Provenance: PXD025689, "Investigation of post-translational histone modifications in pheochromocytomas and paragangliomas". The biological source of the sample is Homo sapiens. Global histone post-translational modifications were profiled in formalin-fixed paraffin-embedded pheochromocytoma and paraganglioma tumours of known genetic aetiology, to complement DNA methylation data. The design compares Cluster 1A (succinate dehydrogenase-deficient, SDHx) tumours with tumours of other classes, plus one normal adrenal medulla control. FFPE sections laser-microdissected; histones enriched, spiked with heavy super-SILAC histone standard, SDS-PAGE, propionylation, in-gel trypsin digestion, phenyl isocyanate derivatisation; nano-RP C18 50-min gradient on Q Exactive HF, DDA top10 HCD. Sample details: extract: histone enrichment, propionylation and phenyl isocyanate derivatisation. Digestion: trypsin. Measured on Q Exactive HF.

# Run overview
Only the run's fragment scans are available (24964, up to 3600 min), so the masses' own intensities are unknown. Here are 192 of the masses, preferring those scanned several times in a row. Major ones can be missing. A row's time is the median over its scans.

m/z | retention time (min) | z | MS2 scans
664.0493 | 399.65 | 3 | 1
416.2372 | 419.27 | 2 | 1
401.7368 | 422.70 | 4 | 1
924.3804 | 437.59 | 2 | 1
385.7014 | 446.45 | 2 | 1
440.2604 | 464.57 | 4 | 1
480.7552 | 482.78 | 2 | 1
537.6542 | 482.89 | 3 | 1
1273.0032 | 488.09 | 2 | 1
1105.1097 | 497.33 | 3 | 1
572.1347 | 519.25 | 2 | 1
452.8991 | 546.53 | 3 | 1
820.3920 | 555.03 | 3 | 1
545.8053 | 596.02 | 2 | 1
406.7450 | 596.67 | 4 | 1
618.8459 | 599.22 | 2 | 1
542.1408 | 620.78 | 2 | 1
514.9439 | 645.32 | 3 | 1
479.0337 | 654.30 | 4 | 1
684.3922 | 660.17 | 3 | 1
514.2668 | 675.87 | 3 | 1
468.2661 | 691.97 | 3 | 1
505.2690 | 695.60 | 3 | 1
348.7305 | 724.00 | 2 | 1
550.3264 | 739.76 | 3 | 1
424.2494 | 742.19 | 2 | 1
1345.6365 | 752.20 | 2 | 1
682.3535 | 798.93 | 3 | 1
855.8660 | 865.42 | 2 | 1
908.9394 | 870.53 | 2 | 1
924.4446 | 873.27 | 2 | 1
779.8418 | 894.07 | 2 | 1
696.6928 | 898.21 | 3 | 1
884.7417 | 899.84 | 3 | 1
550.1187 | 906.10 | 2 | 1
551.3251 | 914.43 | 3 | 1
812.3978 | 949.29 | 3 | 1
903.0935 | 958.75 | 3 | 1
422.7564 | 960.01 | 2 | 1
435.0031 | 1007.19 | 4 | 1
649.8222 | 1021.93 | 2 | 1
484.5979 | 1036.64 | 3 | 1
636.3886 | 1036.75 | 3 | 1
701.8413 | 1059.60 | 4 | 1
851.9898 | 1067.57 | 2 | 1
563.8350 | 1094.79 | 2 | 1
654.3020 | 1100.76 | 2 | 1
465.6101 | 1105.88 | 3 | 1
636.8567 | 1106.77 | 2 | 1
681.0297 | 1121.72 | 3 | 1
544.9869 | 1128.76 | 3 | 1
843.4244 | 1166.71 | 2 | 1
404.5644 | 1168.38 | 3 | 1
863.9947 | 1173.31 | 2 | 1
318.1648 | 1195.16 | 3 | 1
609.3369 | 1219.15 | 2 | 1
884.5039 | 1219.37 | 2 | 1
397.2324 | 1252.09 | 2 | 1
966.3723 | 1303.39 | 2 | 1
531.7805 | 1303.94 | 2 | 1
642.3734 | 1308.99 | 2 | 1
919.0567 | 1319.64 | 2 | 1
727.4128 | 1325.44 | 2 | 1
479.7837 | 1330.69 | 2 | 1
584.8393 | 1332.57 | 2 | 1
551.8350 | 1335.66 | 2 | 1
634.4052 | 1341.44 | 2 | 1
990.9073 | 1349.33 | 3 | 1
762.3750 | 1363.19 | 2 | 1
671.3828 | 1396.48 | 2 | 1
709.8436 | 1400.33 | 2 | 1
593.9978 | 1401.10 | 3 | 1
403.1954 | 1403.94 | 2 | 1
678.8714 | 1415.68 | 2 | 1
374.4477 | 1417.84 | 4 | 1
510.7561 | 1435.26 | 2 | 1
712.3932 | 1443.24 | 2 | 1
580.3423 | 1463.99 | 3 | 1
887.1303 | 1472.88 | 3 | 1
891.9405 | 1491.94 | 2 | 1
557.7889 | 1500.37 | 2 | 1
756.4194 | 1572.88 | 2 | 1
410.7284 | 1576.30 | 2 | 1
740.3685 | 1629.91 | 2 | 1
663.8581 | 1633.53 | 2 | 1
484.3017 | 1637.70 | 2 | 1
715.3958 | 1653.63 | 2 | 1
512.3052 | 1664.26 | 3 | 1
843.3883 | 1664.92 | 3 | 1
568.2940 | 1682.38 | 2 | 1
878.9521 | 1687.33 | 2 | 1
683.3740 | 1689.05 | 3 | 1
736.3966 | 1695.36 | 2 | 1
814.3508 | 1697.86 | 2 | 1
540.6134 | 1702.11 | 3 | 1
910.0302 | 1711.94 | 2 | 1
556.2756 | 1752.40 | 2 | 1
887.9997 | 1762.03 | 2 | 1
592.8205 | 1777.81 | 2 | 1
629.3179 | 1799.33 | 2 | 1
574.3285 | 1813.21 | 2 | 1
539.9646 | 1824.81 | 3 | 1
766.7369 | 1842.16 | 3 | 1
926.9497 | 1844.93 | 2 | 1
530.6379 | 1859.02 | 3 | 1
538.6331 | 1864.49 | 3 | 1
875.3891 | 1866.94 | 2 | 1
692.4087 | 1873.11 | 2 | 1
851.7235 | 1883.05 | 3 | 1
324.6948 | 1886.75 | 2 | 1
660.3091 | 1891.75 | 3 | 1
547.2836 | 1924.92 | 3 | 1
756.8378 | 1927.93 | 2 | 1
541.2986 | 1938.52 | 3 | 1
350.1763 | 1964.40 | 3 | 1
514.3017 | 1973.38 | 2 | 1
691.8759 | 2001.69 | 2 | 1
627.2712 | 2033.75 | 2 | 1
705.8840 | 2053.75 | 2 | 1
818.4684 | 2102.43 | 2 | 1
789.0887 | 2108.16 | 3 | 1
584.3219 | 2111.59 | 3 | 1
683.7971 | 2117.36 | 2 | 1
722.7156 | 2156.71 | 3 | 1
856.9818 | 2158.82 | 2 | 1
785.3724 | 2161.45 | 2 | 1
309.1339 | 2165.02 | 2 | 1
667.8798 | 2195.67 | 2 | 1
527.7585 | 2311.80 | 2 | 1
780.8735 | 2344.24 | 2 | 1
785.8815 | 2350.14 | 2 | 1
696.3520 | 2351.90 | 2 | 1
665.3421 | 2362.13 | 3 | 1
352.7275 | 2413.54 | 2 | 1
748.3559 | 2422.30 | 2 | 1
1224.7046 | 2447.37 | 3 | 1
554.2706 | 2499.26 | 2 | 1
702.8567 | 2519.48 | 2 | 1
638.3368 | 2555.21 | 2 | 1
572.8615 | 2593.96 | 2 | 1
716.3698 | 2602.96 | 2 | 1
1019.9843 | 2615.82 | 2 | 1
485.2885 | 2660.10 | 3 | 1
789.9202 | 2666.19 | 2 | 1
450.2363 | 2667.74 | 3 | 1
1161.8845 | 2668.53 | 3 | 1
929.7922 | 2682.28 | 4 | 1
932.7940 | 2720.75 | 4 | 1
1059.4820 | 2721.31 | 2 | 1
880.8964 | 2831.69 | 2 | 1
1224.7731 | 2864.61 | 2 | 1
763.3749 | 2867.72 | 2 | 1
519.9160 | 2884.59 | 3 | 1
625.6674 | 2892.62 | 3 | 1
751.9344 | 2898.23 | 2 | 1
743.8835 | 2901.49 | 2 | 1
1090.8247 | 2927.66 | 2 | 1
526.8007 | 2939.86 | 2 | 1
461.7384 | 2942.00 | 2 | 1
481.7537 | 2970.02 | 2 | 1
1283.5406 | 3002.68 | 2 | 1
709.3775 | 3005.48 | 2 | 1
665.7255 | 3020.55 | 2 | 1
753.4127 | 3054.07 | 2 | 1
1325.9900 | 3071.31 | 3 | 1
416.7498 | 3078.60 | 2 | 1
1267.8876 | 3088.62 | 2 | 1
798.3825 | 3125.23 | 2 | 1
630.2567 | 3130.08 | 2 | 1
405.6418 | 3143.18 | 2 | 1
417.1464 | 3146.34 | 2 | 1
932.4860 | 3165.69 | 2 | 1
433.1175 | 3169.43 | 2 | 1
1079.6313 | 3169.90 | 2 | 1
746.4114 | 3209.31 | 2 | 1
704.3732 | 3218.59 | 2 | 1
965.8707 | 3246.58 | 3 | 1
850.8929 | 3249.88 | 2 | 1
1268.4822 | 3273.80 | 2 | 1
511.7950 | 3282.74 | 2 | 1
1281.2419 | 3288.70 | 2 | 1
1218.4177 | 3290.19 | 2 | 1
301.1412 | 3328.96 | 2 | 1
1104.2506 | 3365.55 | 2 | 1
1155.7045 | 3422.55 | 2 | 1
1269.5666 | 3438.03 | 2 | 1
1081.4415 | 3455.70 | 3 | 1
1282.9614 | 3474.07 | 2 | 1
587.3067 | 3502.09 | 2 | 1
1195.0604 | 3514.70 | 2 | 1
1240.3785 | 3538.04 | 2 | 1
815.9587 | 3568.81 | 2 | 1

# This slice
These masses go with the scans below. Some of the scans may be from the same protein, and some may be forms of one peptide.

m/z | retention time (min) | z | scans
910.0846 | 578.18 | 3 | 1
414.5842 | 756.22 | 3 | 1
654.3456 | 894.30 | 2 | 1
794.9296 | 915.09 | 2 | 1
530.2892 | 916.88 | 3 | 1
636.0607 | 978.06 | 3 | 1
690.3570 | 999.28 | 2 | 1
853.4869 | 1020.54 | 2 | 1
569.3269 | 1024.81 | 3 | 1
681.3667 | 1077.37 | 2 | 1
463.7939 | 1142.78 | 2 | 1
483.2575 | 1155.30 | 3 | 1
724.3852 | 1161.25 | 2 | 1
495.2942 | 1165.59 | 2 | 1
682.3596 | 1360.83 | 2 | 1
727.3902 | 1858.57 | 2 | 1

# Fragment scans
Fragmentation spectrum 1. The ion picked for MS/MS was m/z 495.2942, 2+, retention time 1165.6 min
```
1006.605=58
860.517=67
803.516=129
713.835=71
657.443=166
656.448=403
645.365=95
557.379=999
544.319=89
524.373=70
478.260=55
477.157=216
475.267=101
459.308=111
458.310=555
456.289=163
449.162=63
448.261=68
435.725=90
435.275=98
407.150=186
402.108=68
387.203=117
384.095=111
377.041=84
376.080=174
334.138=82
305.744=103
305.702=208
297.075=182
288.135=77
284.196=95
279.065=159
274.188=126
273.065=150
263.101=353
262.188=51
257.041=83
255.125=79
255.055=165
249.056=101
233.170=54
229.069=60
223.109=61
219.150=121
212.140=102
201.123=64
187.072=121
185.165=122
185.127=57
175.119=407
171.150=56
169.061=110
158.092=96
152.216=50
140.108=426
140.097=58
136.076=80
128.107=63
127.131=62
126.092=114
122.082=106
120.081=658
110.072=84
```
Putative IDs:
* EGFVVK(prop)VR	0.90
Protein: Heterogeneous nuclear ribonucleoprotein H (HNRNPH1, P31943) (or a close relative)
Labelled peaks:
y1: 175.119
y2: 274.188
y3: 458.310
y4: 557.379
y5: 656.448
y6: 803.516
b2: 187.072
b3: 334.138
y1-NH3: 158.092
b2-H2O: 169.061
imm F: 120.081

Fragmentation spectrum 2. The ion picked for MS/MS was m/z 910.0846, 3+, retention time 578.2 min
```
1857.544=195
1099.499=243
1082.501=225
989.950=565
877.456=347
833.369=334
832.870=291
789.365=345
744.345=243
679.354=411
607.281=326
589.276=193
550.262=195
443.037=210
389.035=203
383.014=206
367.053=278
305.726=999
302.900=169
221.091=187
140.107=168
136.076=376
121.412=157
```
Putative IDs:
* YGSGGGSK(prop)GGSISGGGYGSGGGK(prop)HSSGGGSR	0.40
* other	0.60
Protein: Keratin, type II cytoskeletal 2 epidermal (KRT2, P35908) (or a close relative), a common contaminant, if the peptide is right
Labelled peaks:
y7: 607.281
y8: 744.345
y12²⁺: 550.262
y18²⁺: 789.365
y19²⁺: 832.870
y23²⁺: 989.950
b2: 221.091
y7-H2O: 589.276
y12-NH3: 1082.501
imm Y: 136.076
y19²⁺ iso1: 833.369

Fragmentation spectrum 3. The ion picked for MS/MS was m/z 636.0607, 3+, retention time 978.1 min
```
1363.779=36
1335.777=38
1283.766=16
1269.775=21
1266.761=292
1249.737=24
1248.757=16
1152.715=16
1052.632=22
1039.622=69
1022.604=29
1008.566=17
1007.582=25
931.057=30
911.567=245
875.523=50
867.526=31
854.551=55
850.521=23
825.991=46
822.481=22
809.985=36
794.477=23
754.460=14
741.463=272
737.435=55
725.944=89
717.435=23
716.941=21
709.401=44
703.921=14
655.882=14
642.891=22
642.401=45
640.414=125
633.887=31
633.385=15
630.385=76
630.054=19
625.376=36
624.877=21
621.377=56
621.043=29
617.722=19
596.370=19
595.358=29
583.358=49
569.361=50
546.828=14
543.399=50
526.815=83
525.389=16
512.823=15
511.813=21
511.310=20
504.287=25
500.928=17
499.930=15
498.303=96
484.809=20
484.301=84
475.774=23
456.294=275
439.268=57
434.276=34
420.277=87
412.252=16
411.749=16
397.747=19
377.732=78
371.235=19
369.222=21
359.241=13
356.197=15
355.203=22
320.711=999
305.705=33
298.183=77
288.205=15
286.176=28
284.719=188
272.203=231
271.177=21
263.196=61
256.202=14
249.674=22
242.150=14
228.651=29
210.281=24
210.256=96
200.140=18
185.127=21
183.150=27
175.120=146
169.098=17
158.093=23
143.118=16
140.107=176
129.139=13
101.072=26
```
Putative IDs:
* IIGAVRTLGSALNPLAK(prop)R	0.15
* IIGAVRTLGSANLPLAK(prop)R	0.15
* other	0.70
Labelled peaks, taking the likeliest candidate:
y1: 175.120
y2: 359.241
y5: 640.414
y5²⁺: 320.711
y6: 754.460
y6²⁺: 377.732
y7²⁺: 434.276
b6²⁺: 305.705
b11: 1039.622
b12: 1152.715
b13: 1266.761
b13²⁺: 633.887
y1-NH3: 158.093
y6-NH3: 737.435
y6-NH3²⁺: 369.222
y7-NH3: 850.521
b11-NH3: 1022.604
b11-H2O²⁺: 511.310
b11-NH3²⁺: 511.813
b13-H2O: 1248.757
b13-NH3: 1249.737
b13-H2O²⁺: 624.877
b13-NH3²⁺: 625.376
a3: 256.202
parent-H2O³⁺: 630.054
parent-NH3³⁺: 630.385
internal AL: 185.127
internal IGA: 242.150

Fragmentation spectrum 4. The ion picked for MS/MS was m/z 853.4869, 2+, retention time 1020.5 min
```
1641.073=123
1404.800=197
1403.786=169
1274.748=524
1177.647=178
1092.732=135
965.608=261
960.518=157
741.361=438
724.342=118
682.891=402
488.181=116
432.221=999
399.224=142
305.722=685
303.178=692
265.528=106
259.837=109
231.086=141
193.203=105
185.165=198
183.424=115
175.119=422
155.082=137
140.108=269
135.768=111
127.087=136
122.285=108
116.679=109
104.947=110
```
Putative IDs:
* IVEGILK(prop)RPPDEQR	0.40
* other	0.60
Protein: Elongin-B (ELOB, Q15370), if the peptide is right
Labelled peaks:
y1: 175.119
y2: 303.178
y3: 432.221
y6: 741.361
y11²⁺: 682.891
b4: 399.224
b8: 965.608
b11: 1274.748
b12: 1403.786
a2: 185.165
b12 iso1: 1404.800

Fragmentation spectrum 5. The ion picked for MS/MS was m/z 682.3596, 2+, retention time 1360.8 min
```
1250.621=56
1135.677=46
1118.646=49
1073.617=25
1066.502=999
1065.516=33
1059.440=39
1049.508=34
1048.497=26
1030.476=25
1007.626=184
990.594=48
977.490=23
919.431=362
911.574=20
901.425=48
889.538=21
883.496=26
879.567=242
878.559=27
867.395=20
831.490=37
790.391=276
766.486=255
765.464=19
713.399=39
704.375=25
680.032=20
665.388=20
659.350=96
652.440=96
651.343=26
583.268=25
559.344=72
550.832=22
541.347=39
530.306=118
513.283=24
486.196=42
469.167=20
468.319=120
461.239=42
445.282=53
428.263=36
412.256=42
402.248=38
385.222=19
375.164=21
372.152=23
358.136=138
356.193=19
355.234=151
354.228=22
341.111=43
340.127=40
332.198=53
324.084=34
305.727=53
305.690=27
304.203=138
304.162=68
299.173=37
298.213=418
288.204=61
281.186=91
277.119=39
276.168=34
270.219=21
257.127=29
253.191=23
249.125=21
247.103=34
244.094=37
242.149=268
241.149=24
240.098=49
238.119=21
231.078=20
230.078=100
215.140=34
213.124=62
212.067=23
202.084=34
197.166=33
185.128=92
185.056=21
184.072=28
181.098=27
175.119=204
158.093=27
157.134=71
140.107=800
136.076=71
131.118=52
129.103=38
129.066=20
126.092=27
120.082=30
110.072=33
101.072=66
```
Putative IDs:
* IK(prop)FEMEQNLR	0.90
Protein: Keratin, type I cytoskeletal 9 (KRT9, P35527) (or a close relative), a common contaminant
Labelled peaks:
y1: 175.119
y2: 288.204
y3: 402.248
y4: 530.306
y5: 659.350
y6: 790.391
y7: 919.431
y8: 1066.502
y9: 1250.621
b2: 298.213
b3: 445.282
y1-NH3: 158.093
y3-NH3: 385.222
y4-NH3: 513.283
y7-H2O: 901.425
y8-H2O: 1048.497
b2-NH3: 281.186
a2: 270.219
internal QNL: 356.193
internal EQN: 372.152
internal K(prop)FE: 461.239
imm Q: 101.072
imm F: 120.082

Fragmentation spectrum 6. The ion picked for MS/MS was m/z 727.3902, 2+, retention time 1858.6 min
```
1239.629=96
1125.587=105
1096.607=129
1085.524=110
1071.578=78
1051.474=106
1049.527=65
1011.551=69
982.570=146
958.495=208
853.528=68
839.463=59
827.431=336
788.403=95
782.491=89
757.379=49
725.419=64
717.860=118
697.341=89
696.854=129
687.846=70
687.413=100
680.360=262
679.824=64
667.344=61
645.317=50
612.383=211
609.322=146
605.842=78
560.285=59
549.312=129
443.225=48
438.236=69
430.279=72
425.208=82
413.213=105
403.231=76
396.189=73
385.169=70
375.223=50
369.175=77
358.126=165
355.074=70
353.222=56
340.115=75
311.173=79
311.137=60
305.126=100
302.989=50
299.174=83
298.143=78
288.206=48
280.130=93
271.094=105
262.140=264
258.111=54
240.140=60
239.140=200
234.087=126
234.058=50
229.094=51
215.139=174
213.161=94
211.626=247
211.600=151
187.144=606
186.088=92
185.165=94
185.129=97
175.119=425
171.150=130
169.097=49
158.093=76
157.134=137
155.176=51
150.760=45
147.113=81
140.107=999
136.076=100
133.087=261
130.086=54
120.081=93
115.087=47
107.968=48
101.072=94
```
Putative IDs:
* TLNNK(prop)FASFIDK	0.90
Protein: Keratin, type II cytoskeletal 2 epidermal (KRT2, P35908) (or a close relative), a common contaminant
Labelled peaks:
y1: 147.113
y2: 262.140
y3: 375.223
y5: 609.322
y6: 680.360
y7: 827.431
y8: 1011.551
y9: 1125.587
y10: 1239.629
b2: 215.139
b4: 443.225
y1-NH3: 130.086
b3-H2O: 311.173
a2: 187.144
internal K(prop)FA: 403.231
internal NNK(prop): 413.213
internal NNK(prop)F: 560.285
imm F: 120.081

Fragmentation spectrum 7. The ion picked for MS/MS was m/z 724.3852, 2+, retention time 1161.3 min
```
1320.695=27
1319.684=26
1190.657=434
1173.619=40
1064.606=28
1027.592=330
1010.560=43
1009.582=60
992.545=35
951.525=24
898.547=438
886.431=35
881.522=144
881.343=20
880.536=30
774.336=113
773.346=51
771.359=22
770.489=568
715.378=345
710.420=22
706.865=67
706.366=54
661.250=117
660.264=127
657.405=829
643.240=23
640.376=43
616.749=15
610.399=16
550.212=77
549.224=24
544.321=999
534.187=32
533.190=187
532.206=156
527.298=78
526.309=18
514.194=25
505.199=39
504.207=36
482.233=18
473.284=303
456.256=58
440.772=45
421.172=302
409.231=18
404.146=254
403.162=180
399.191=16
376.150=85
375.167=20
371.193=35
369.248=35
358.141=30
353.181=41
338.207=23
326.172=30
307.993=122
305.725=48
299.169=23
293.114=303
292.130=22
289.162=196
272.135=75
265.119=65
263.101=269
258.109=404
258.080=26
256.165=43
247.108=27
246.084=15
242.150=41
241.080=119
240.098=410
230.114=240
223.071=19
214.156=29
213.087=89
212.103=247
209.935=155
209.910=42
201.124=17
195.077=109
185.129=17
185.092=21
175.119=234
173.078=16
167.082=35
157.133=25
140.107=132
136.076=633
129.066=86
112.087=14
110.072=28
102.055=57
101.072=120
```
Putative IDs:
* QEYEQLIAK(prop)NR	0.90
Protein: Keratin, type I cytoskeletal 9 (KRT9, P35527) (or a close relative), a common contaminant
Labelled peaks:
y1: 175.119
y2: 289.162
y3: 473.284
y4: 544.321
y5: 657.405
y6: 770.489
y7: 898.547
y8: 1027.592
y9: 1190.657
b2: 258.109
b3: 421.172
b4: 550.212
y2-NH3: 272.135
y3-NH3: 456.256
y4-H2O: 526.309
y4-NH3: 527.298
y5-NH3: 640.376
y7-NH3: 881.522
y8-H2O: 1009.582
y8-NH3: 1010.560
y9-NH3: 1173.619
b2-H2O: 240.098
b2-NH3: 241.080
b3-H2O: 403.162
b3-NH3: 404.146
b4-H2O: 532.206
b4-NH3: 533.190
b5-H2O: 660.264
b5-NH3: 661.250
b6-H2O: 773.346
b6-NH3: 774.336
b7-H2O: 886.431
a1: 101.072
a2: 230.114
parent-H2O²⁺: 715.378
internal IA-CO: 157.133
internal IA: 185.129
internal QL-CO: 214.156
internal QL: 242.150
internal AK(prop): 256.165
internal EY-CO: 265.119
internal EY: 293.114
internal K(prop)N: 299.169
internal EQL-H2O: 353.181
internal IAK(prop): 369.248
internal EQL: 371.193
imm E: 102.055
imm R-NH3: 112.087
imm Y: 136.076

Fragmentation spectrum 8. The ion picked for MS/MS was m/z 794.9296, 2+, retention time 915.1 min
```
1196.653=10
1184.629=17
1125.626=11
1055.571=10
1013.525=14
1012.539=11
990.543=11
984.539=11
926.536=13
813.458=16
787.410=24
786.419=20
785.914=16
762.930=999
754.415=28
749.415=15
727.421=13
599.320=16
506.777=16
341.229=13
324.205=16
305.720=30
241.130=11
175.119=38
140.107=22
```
Putative IDs:
* K(prop)REELSNVLAAM(ox)R	0.35
* other	0.65
Protein: Large ribosomal subunit protein eL36 (RPL36, Q9Y3U8), if the peptide is right
Labelled peaks:
y1: 175.119
y9: 990.543
b2: 341.229
b4: 599.320
b8: 1012.539
b8²⁺: 506.777
b9: 1125.626
b10: 1196.653
y8-CH4SO: 813.458
y9-CH4SO: 926.536
y11-CH4SO: 1184.629
b2-NH3: 324.205
parent-CH4SO²⁺: 762.930
parent-H2O²⁺: 785.914
parent-NH3²⁺: 786.419

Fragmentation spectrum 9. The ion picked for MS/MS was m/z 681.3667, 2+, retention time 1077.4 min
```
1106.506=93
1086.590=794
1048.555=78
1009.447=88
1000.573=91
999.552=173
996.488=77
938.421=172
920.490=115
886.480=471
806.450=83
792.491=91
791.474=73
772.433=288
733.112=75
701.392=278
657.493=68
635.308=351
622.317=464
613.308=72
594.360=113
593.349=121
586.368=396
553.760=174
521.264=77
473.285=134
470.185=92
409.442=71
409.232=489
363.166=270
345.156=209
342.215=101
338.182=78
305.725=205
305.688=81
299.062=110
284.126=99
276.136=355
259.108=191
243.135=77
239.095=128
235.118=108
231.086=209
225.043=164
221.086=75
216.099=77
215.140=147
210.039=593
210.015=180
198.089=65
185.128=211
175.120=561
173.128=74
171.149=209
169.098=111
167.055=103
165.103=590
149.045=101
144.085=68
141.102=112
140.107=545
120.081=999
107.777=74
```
Putative IDs:
* FQSLNADINK(prop)R	0.90
Protein: Leukocyte elastase inhibitor (SERPINB1, P30740)
Labelled peaks:
y1: 175.120
y3: 473.285
y4: 586.368
y5: 701.392
y6: 772.433
y7: 886.480
y8: 999.552
y9: 1086.590
b2: 276.136
b3: 363.166
y2-NH3: 342.215
b2-NH3: 259.108
b3-H2O: 345.156
internal QS-H2O: 198.089
internal QS: 216.099
imm F: 120.081

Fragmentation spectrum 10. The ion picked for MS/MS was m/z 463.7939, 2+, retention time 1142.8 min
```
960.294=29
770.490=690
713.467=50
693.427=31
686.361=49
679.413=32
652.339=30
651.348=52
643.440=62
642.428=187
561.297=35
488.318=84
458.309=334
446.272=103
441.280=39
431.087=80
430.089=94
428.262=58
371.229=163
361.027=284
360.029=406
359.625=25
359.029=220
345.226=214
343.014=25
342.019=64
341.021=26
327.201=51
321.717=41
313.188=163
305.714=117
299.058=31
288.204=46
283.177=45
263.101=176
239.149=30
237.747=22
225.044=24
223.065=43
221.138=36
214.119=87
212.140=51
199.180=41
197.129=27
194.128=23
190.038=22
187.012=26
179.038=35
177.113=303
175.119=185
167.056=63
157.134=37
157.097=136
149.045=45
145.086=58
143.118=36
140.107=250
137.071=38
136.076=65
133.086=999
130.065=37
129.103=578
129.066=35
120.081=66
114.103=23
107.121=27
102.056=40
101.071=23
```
Putative IDs:
* GVGAK(prop)LGLR	0.90
Protein: NADH dehydrogenase [ubiquinone] 1 alpha subcomplex subunit 2 (NDUFA2, O43678)
Labelled peaks:
y1: 175.119
y2: 288.204
y3: 345.226
y4: 458.309
y5: 642.428
y5²⁺: 321.717
y6: 713.467
y7: 770.490
b2: 157.097
b3: 214.119
y4-NH3: 441.280
a2: 129.103
internal GAK(prop): 313.188

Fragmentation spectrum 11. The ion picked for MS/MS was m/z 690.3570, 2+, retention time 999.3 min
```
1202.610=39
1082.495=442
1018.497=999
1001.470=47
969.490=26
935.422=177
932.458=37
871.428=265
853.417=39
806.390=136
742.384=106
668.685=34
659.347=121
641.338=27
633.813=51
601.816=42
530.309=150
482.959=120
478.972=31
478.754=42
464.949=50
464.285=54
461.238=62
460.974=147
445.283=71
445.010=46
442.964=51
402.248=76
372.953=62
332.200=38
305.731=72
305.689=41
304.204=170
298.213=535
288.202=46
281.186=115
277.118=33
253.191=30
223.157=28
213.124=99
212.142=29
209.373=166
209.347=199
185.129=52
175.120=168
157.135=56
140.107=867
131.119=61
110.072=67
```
Against scan 5, the neutral mass is about 15.99 Da heavier. Recurring here: that scan's b2, b3, y1, y2, y3, y4 and y5. Moved by the same mass: that scan's y6 to 806.390, y7 to 935.422, y8 to 1082.495.
Putative IDs:
* IK(prop)FEM(ox)EQNLR	0.90
Protein: Keratin, type I cytoskeletal 9 (KRT9, P35527) (or a close relative), a common contaminant
Labelled peaks:
y1: 175.120
y2: 288.202
y3: 402.248
y4: 530.309
y5: 659.347
y6: 806.390
y7: 935.422
y8: 1082.495
y9²⁺: 633.813
b2: 298.213
b3: 445.283
y5-H2O: 641.338
y6-CH4SO: 742.384
y7-CH4SO: 871.428
y8-CH4SO: 1018.497
y9-CH4SO²⁺: 601.816
b2-NH3: 281.186
internal K(prop)FE: 461.238

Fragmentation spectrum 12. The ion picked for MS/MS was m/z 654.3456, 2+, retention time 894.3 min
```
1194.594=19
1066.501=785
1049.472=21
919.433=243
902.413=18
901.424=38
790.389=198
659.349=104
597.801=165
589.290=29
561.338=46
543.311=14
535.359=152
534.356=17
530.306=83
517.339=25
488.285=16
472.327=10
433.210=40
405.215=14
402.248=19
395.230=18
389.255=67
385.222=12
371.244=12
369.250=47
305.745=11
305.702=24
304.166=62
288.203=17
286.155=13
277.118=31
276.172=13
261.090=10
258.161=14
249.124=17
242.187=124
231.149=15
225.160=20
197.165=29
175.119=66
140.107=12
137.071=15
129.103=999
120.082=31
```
Relative to scan 5, this peptide measures about 56.03 Da lighter. Recurring here: that scan's y1, y2, y3, y4, y5, y6, y7 and y8. Moved by the same mass: scan 5's b2 to 242.187, b3 to 389.255, y9 to 1194.594.
Putative IDs:
* IKFEMEQNLR	0.99
Protein: Keratin, type I cytoskeletal 9 (KRT9, P35527) (or a close relative), a common contaminant
Labelled peaks:
y1: 175.119
y2: 288.203
y3: 402.248
y4: 530.306
y5: 659.349
y6: 790.389
y7: 919.433
y8: 1066.501
y9: 1194.594
y9²⁺: 597.801
b2: 242.187
b3: 389.255
y3-NH3: 385.222
y7-H2O: 901.424
y7-NH3: 902.413
y8-NH3: 1049.472
y9-NH3²⁺: 589.290
b2-NH3: 225.160
b3-H2O: 371.244
internal FE-CO: 249.124
internal EM: 261.090
internal KF: 276.172
internal FE: 277.118
internal KFE: 405.215
imm F: 120.082

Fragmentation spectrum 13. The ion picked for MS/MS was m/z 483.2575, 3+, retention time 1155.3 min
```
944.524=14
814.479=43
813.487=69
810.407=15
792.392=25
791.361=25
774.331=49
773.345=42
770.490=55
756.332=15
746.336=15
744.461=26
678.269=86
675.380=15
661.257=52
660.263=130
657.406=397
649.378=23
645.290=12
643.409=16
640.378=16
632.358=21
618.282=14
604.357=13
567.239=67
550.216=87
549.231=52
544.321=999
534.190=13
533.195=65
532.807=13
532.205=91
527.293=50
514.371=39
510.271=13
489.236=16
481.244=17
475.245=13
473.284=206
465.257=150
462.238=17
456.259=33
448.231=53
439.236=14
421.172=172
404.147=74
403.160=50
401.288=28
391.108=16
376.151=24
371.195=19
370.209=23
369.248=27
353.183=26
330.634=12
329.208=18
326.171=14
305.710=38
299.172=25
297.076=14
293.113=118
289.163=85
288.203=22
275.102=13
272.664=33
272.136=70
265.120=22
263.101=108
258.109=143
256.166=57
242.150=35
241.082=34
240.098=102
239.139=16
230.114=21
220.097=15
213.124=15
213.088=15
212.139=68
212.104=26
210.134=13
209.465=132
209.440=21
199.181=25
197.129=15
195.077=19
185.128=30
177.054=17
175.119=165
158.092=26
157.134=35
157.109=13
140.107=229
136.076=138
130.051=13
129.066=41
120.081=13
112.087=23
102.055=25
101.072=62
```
Same neutral mass as scan 7, in a different charge state, but 6 min earlier. The peaks in common include that scan's b3, b4, y1, y2, y3, y4, y5 and y6.
Putative IDs:
* QEYEQLIAK(prop)NR	0.90
Protein: Keratin, type I cytoskeletal 9 (KRT9, P35527) (or a close relative), a common contaminant
Labelled peaks:
y1: 175.119
y2: 289.163
y3: 473.284
y4: 544.321
y4²⁺: 272.664
y5: 657.406
y5²⁺: 329.208
y6: 770.490
b2: 258.109
b3: 421.172
b4: 550.216
b5: 678.269
b6: 791.361
y1-H2O: 157.109
y1-NH3: 158.092
y2-NH3: 272.136
y3-NH3: 456.259
y4-NH3: 527.293
y5-NH3: 640.378
b2-H2O: 240.098
b2-NH3: 241.082
b3-H2O: 403.160
b3-NH3: 404.147
b4-H2O: 532.205
b4-NH3: 533.195
b5-H2O: 660.263
b6-H2O: 773.345
b6-NH3: 774.331
a1: 101.072
a2: 230.114
internal IA-CO: 157.134
internal IA: 185.128
internal QL: 242.150
internal AK(prop): 256.166
internal EY-CO: 265.120
internal EY-H2O: 275.102
internal EY: 293.113
internal K(prop)N: 299.172
internal EQL-H2O: 353.183
internal IAK(prop): 369.248
internal AK(prop)N: 370.209
internal EQL: 371.195
imm E: 102.055
imm R-NH3: 112.087
imm Y: 136.076

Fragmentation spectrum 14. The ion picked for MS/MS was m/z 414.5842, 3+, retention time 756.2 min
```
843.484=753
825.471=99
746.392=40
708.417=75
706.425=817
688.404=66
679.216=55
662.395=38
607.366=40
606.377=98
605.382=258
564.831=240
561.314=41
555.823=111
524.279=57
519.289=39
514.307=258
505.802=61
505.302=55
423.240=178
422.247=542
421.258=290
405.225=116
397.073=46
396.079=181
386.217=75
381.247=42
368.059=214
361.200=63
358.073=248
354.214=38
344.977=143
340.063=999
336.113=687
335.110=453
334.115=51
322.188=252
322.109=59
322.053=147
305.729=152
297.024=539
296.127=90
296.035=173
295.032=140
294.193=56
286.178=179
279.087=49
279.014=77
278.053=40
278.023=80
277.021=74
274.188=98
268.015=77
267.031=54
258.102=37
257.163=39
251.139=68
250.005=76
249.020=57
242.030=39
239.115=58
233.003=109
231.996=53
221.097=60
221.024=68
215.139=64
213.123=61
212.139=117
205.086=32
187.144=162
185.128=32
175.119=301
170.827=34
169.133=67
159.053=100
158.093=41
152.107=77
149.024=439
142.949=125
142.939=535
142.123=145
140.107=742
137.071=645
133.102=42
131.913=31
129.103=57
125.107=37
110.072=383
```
Putative IDs:
* LTK(prop)HTK(prop)FVR	0.90
Protein: Large ribosomal subunit protein eL36 (RPL36, Q9Y3U8)
Labelled peaks:
y1: 175.119
y2: 274.188
y3: 421.258
y4: 605.382
y5: 706.425
y6: 843.484
y6²⁺: 422.247
y7²⁺: 514.307
y8²⁺: 564.831
b2: 215.139
y1-NH3: 158.093
y2-NH3: 257.163
y6-H2O: 825.471
y7-H2O²⁺: 505.302
y8-H2O²⁺: 555.823
b3-H2O: 381.247
b4-NH3: 519.289
a2: 187.144
imm H: 110.072
y7-H2O²⁺ iso1: 505.802

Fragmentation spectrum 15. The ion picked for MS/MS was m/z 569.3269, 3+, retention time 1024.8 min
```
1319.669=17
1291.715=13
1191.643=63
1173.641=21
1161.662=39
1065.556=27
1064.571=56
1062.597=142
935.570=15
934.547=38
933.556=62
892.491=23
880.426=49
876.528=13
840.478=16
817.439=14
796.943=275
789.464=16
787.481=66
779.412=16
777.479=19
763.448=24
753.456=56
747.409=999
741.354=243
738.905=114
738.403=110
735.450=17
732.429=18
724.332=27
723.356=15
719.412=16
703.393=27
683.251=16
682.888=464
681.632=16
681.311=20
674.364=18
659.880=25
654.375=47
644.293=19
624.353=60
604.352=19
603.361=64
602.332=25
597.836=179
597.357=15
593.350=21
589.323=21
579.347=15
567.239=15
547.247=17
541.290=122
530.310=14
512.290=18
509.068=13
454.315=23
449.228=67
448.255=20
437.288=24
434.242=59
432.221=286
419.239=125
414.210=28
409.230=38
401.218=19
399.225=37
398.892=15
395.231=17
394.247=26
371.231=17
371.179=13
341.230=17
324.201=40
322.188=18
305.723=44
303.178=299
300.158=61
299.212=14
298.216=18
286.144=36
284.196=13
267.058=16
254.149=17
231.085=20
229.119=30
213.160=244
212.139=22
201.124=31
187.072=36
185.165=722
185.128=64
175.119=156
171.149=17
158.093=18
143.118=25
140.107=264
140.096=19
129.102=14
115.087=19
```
Putative IDs:
* IVEGILK(prop)RPPDEQR	0.90
Protein: Elongin-B (ELOB, Q15370)
Labelled peaks:
y1: 175.119
y2: 303.178
y3: 432.221
y4: 547.247
y6: 741.354
y6²⁺: 371.179
y7²⁺: 449.228
y8²⁺: 541.290
y9²⁺: 597.836
y10²⁺: 654.375
y11²⁺: 682.888
y12²⁺: 747.409
y13²⁺: 796.943
b2: 213.160
b4: 399.225
y1-NH3: 158.093
y3-H2O: 414.210
y6-NH3: 724.332
y7-NH3: 880.426
y9-NH3²⁺: 589.323
y12-H2O²⁺: 738.403
a2: 185.165
a4: 371.231
internal EG: 187.072
internal VE-CO: 201.124
internal VE: 229.119
internal GIL: 284.196
internal LK(prop): 298.216
internal EGI: 300.158
internal K(prop)R: 341.230
internal LK(prop)R: 454.315
internal PPDEQ: 567.239
y12-H2O²⁺ iso1: 738.905

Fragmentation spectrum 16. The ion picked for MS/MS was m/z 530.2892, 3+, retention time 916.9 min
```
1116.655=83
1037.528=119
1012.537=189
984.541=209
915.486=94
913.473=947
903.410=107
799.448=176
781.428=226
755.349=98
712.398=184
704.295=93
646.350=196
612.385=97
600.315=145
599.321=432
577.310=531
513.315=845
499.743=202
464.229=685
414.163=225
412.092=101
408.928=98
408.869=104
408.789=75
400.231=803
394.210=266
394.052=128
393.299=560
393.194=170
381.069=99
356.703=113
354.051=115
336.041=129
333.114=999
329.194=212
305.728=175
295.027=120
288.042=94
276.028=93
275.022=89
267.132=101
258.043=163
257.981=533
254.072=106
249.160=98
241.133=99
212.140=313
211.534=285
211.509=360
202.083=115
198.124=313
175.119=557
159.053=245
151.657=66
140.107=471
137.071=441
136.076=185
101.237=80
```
Putative IDs:
* K(prop)REELSNVLAAM(ox)R	0.90
Protein: Large ribosomal subunit protein eL36 (RPL36, Q9Y3U8)
Labelled peaks:
y1: 175.119
y3: 393.194
y4: 464.229
y5: 577.310
b4: 599.321
b5: 712.398
b5²⁺: 356.703
b7: 913.473
b8: 1012.537
y3-CH4SO: 329.194
y4-CH4SO: 400.231
y5-CH4SO: 513.315
y6-CH4SO: 612.385
b6-H2O: 781.428
a8: 984.541

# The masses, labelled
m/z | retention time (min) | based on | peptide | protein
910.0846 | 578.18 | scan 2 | YGSGGGSK(prop)GGSISGGGYGSGGGK(prop)HSSGGGSR (only a guess) | KRT2 (or a close relative), a contaminant, if the peptide is right
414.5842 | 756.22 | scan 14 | LTK(prop)HTK(prop)FVR | RPL36
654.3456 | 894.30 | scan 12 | IKFEMEQNLR | KRT9 (or a close relative), a contaminant
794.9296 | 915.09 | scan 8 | K(prop)REELSNVLAAM(ox)R (only a guess) | RPL36, if the peptide is right
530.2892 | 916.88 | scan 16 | K(prop)REELSNVLAAM(ox)R | RPL36
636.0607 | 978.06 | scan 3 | IIGAVRTLGSALNPLAK(prop)R (only a guess) | -
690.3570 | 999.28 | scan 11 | IK(prop)FEM(ox)EQNLR | KRT9 (or a close relative), a contaminant
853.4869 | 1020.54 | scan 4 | IVEGILK(prop)RPPDEQR (only a guess) | ELOB, if the peptide is right
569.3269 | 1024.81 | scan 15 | IVEGILK(prop)RPPDEQR | ELOB
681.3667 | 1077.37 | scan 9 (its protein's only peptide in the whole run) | FQSLNADINK(prop)R | SERPINB1 (rests on one peptide)
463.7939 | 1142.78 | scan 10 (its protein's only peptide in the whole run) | GVGAK(prop)LGLR | NDUFA2 (rests on one peptide)
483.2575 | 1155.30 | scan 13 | QEYEQLIAK(prop)NR | KRT9 (or a close relative), a contaminant
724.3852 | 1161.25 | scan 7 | QEYEQLIAK(prop)NR | KRT9 (or a close relative), a contaminant
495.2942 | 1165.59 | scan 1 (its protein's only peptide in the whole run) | EGFVVK(prop)VR | HNRNPH1 (or a close relative) (rests on one peptide)
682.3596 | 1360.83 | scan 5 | IK(prop)FEMEQNLR | KRT9 (or a close relative), a contaminant
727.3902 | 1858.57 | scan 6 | TLNNK(prop)FASFIDK | KRT2 (or a close relative), a contaminant

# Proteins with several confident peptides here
- Scans 5, 7, 11, 12 and 13: 2 peptides of Keratin, type I cytoskeletal 9 (KRT9, P35527), a common contaminant. These scans cover residues 241-250 and 328-338 of its 623 residues.
- Scans 14 and 16: 2 peptides of Large ribosomal subunit protein eL36 (RPL36, Q9Y3U8). These scans cover residues 33-41 and 86-98 of its 105 residues. Scan 8 may belong here too.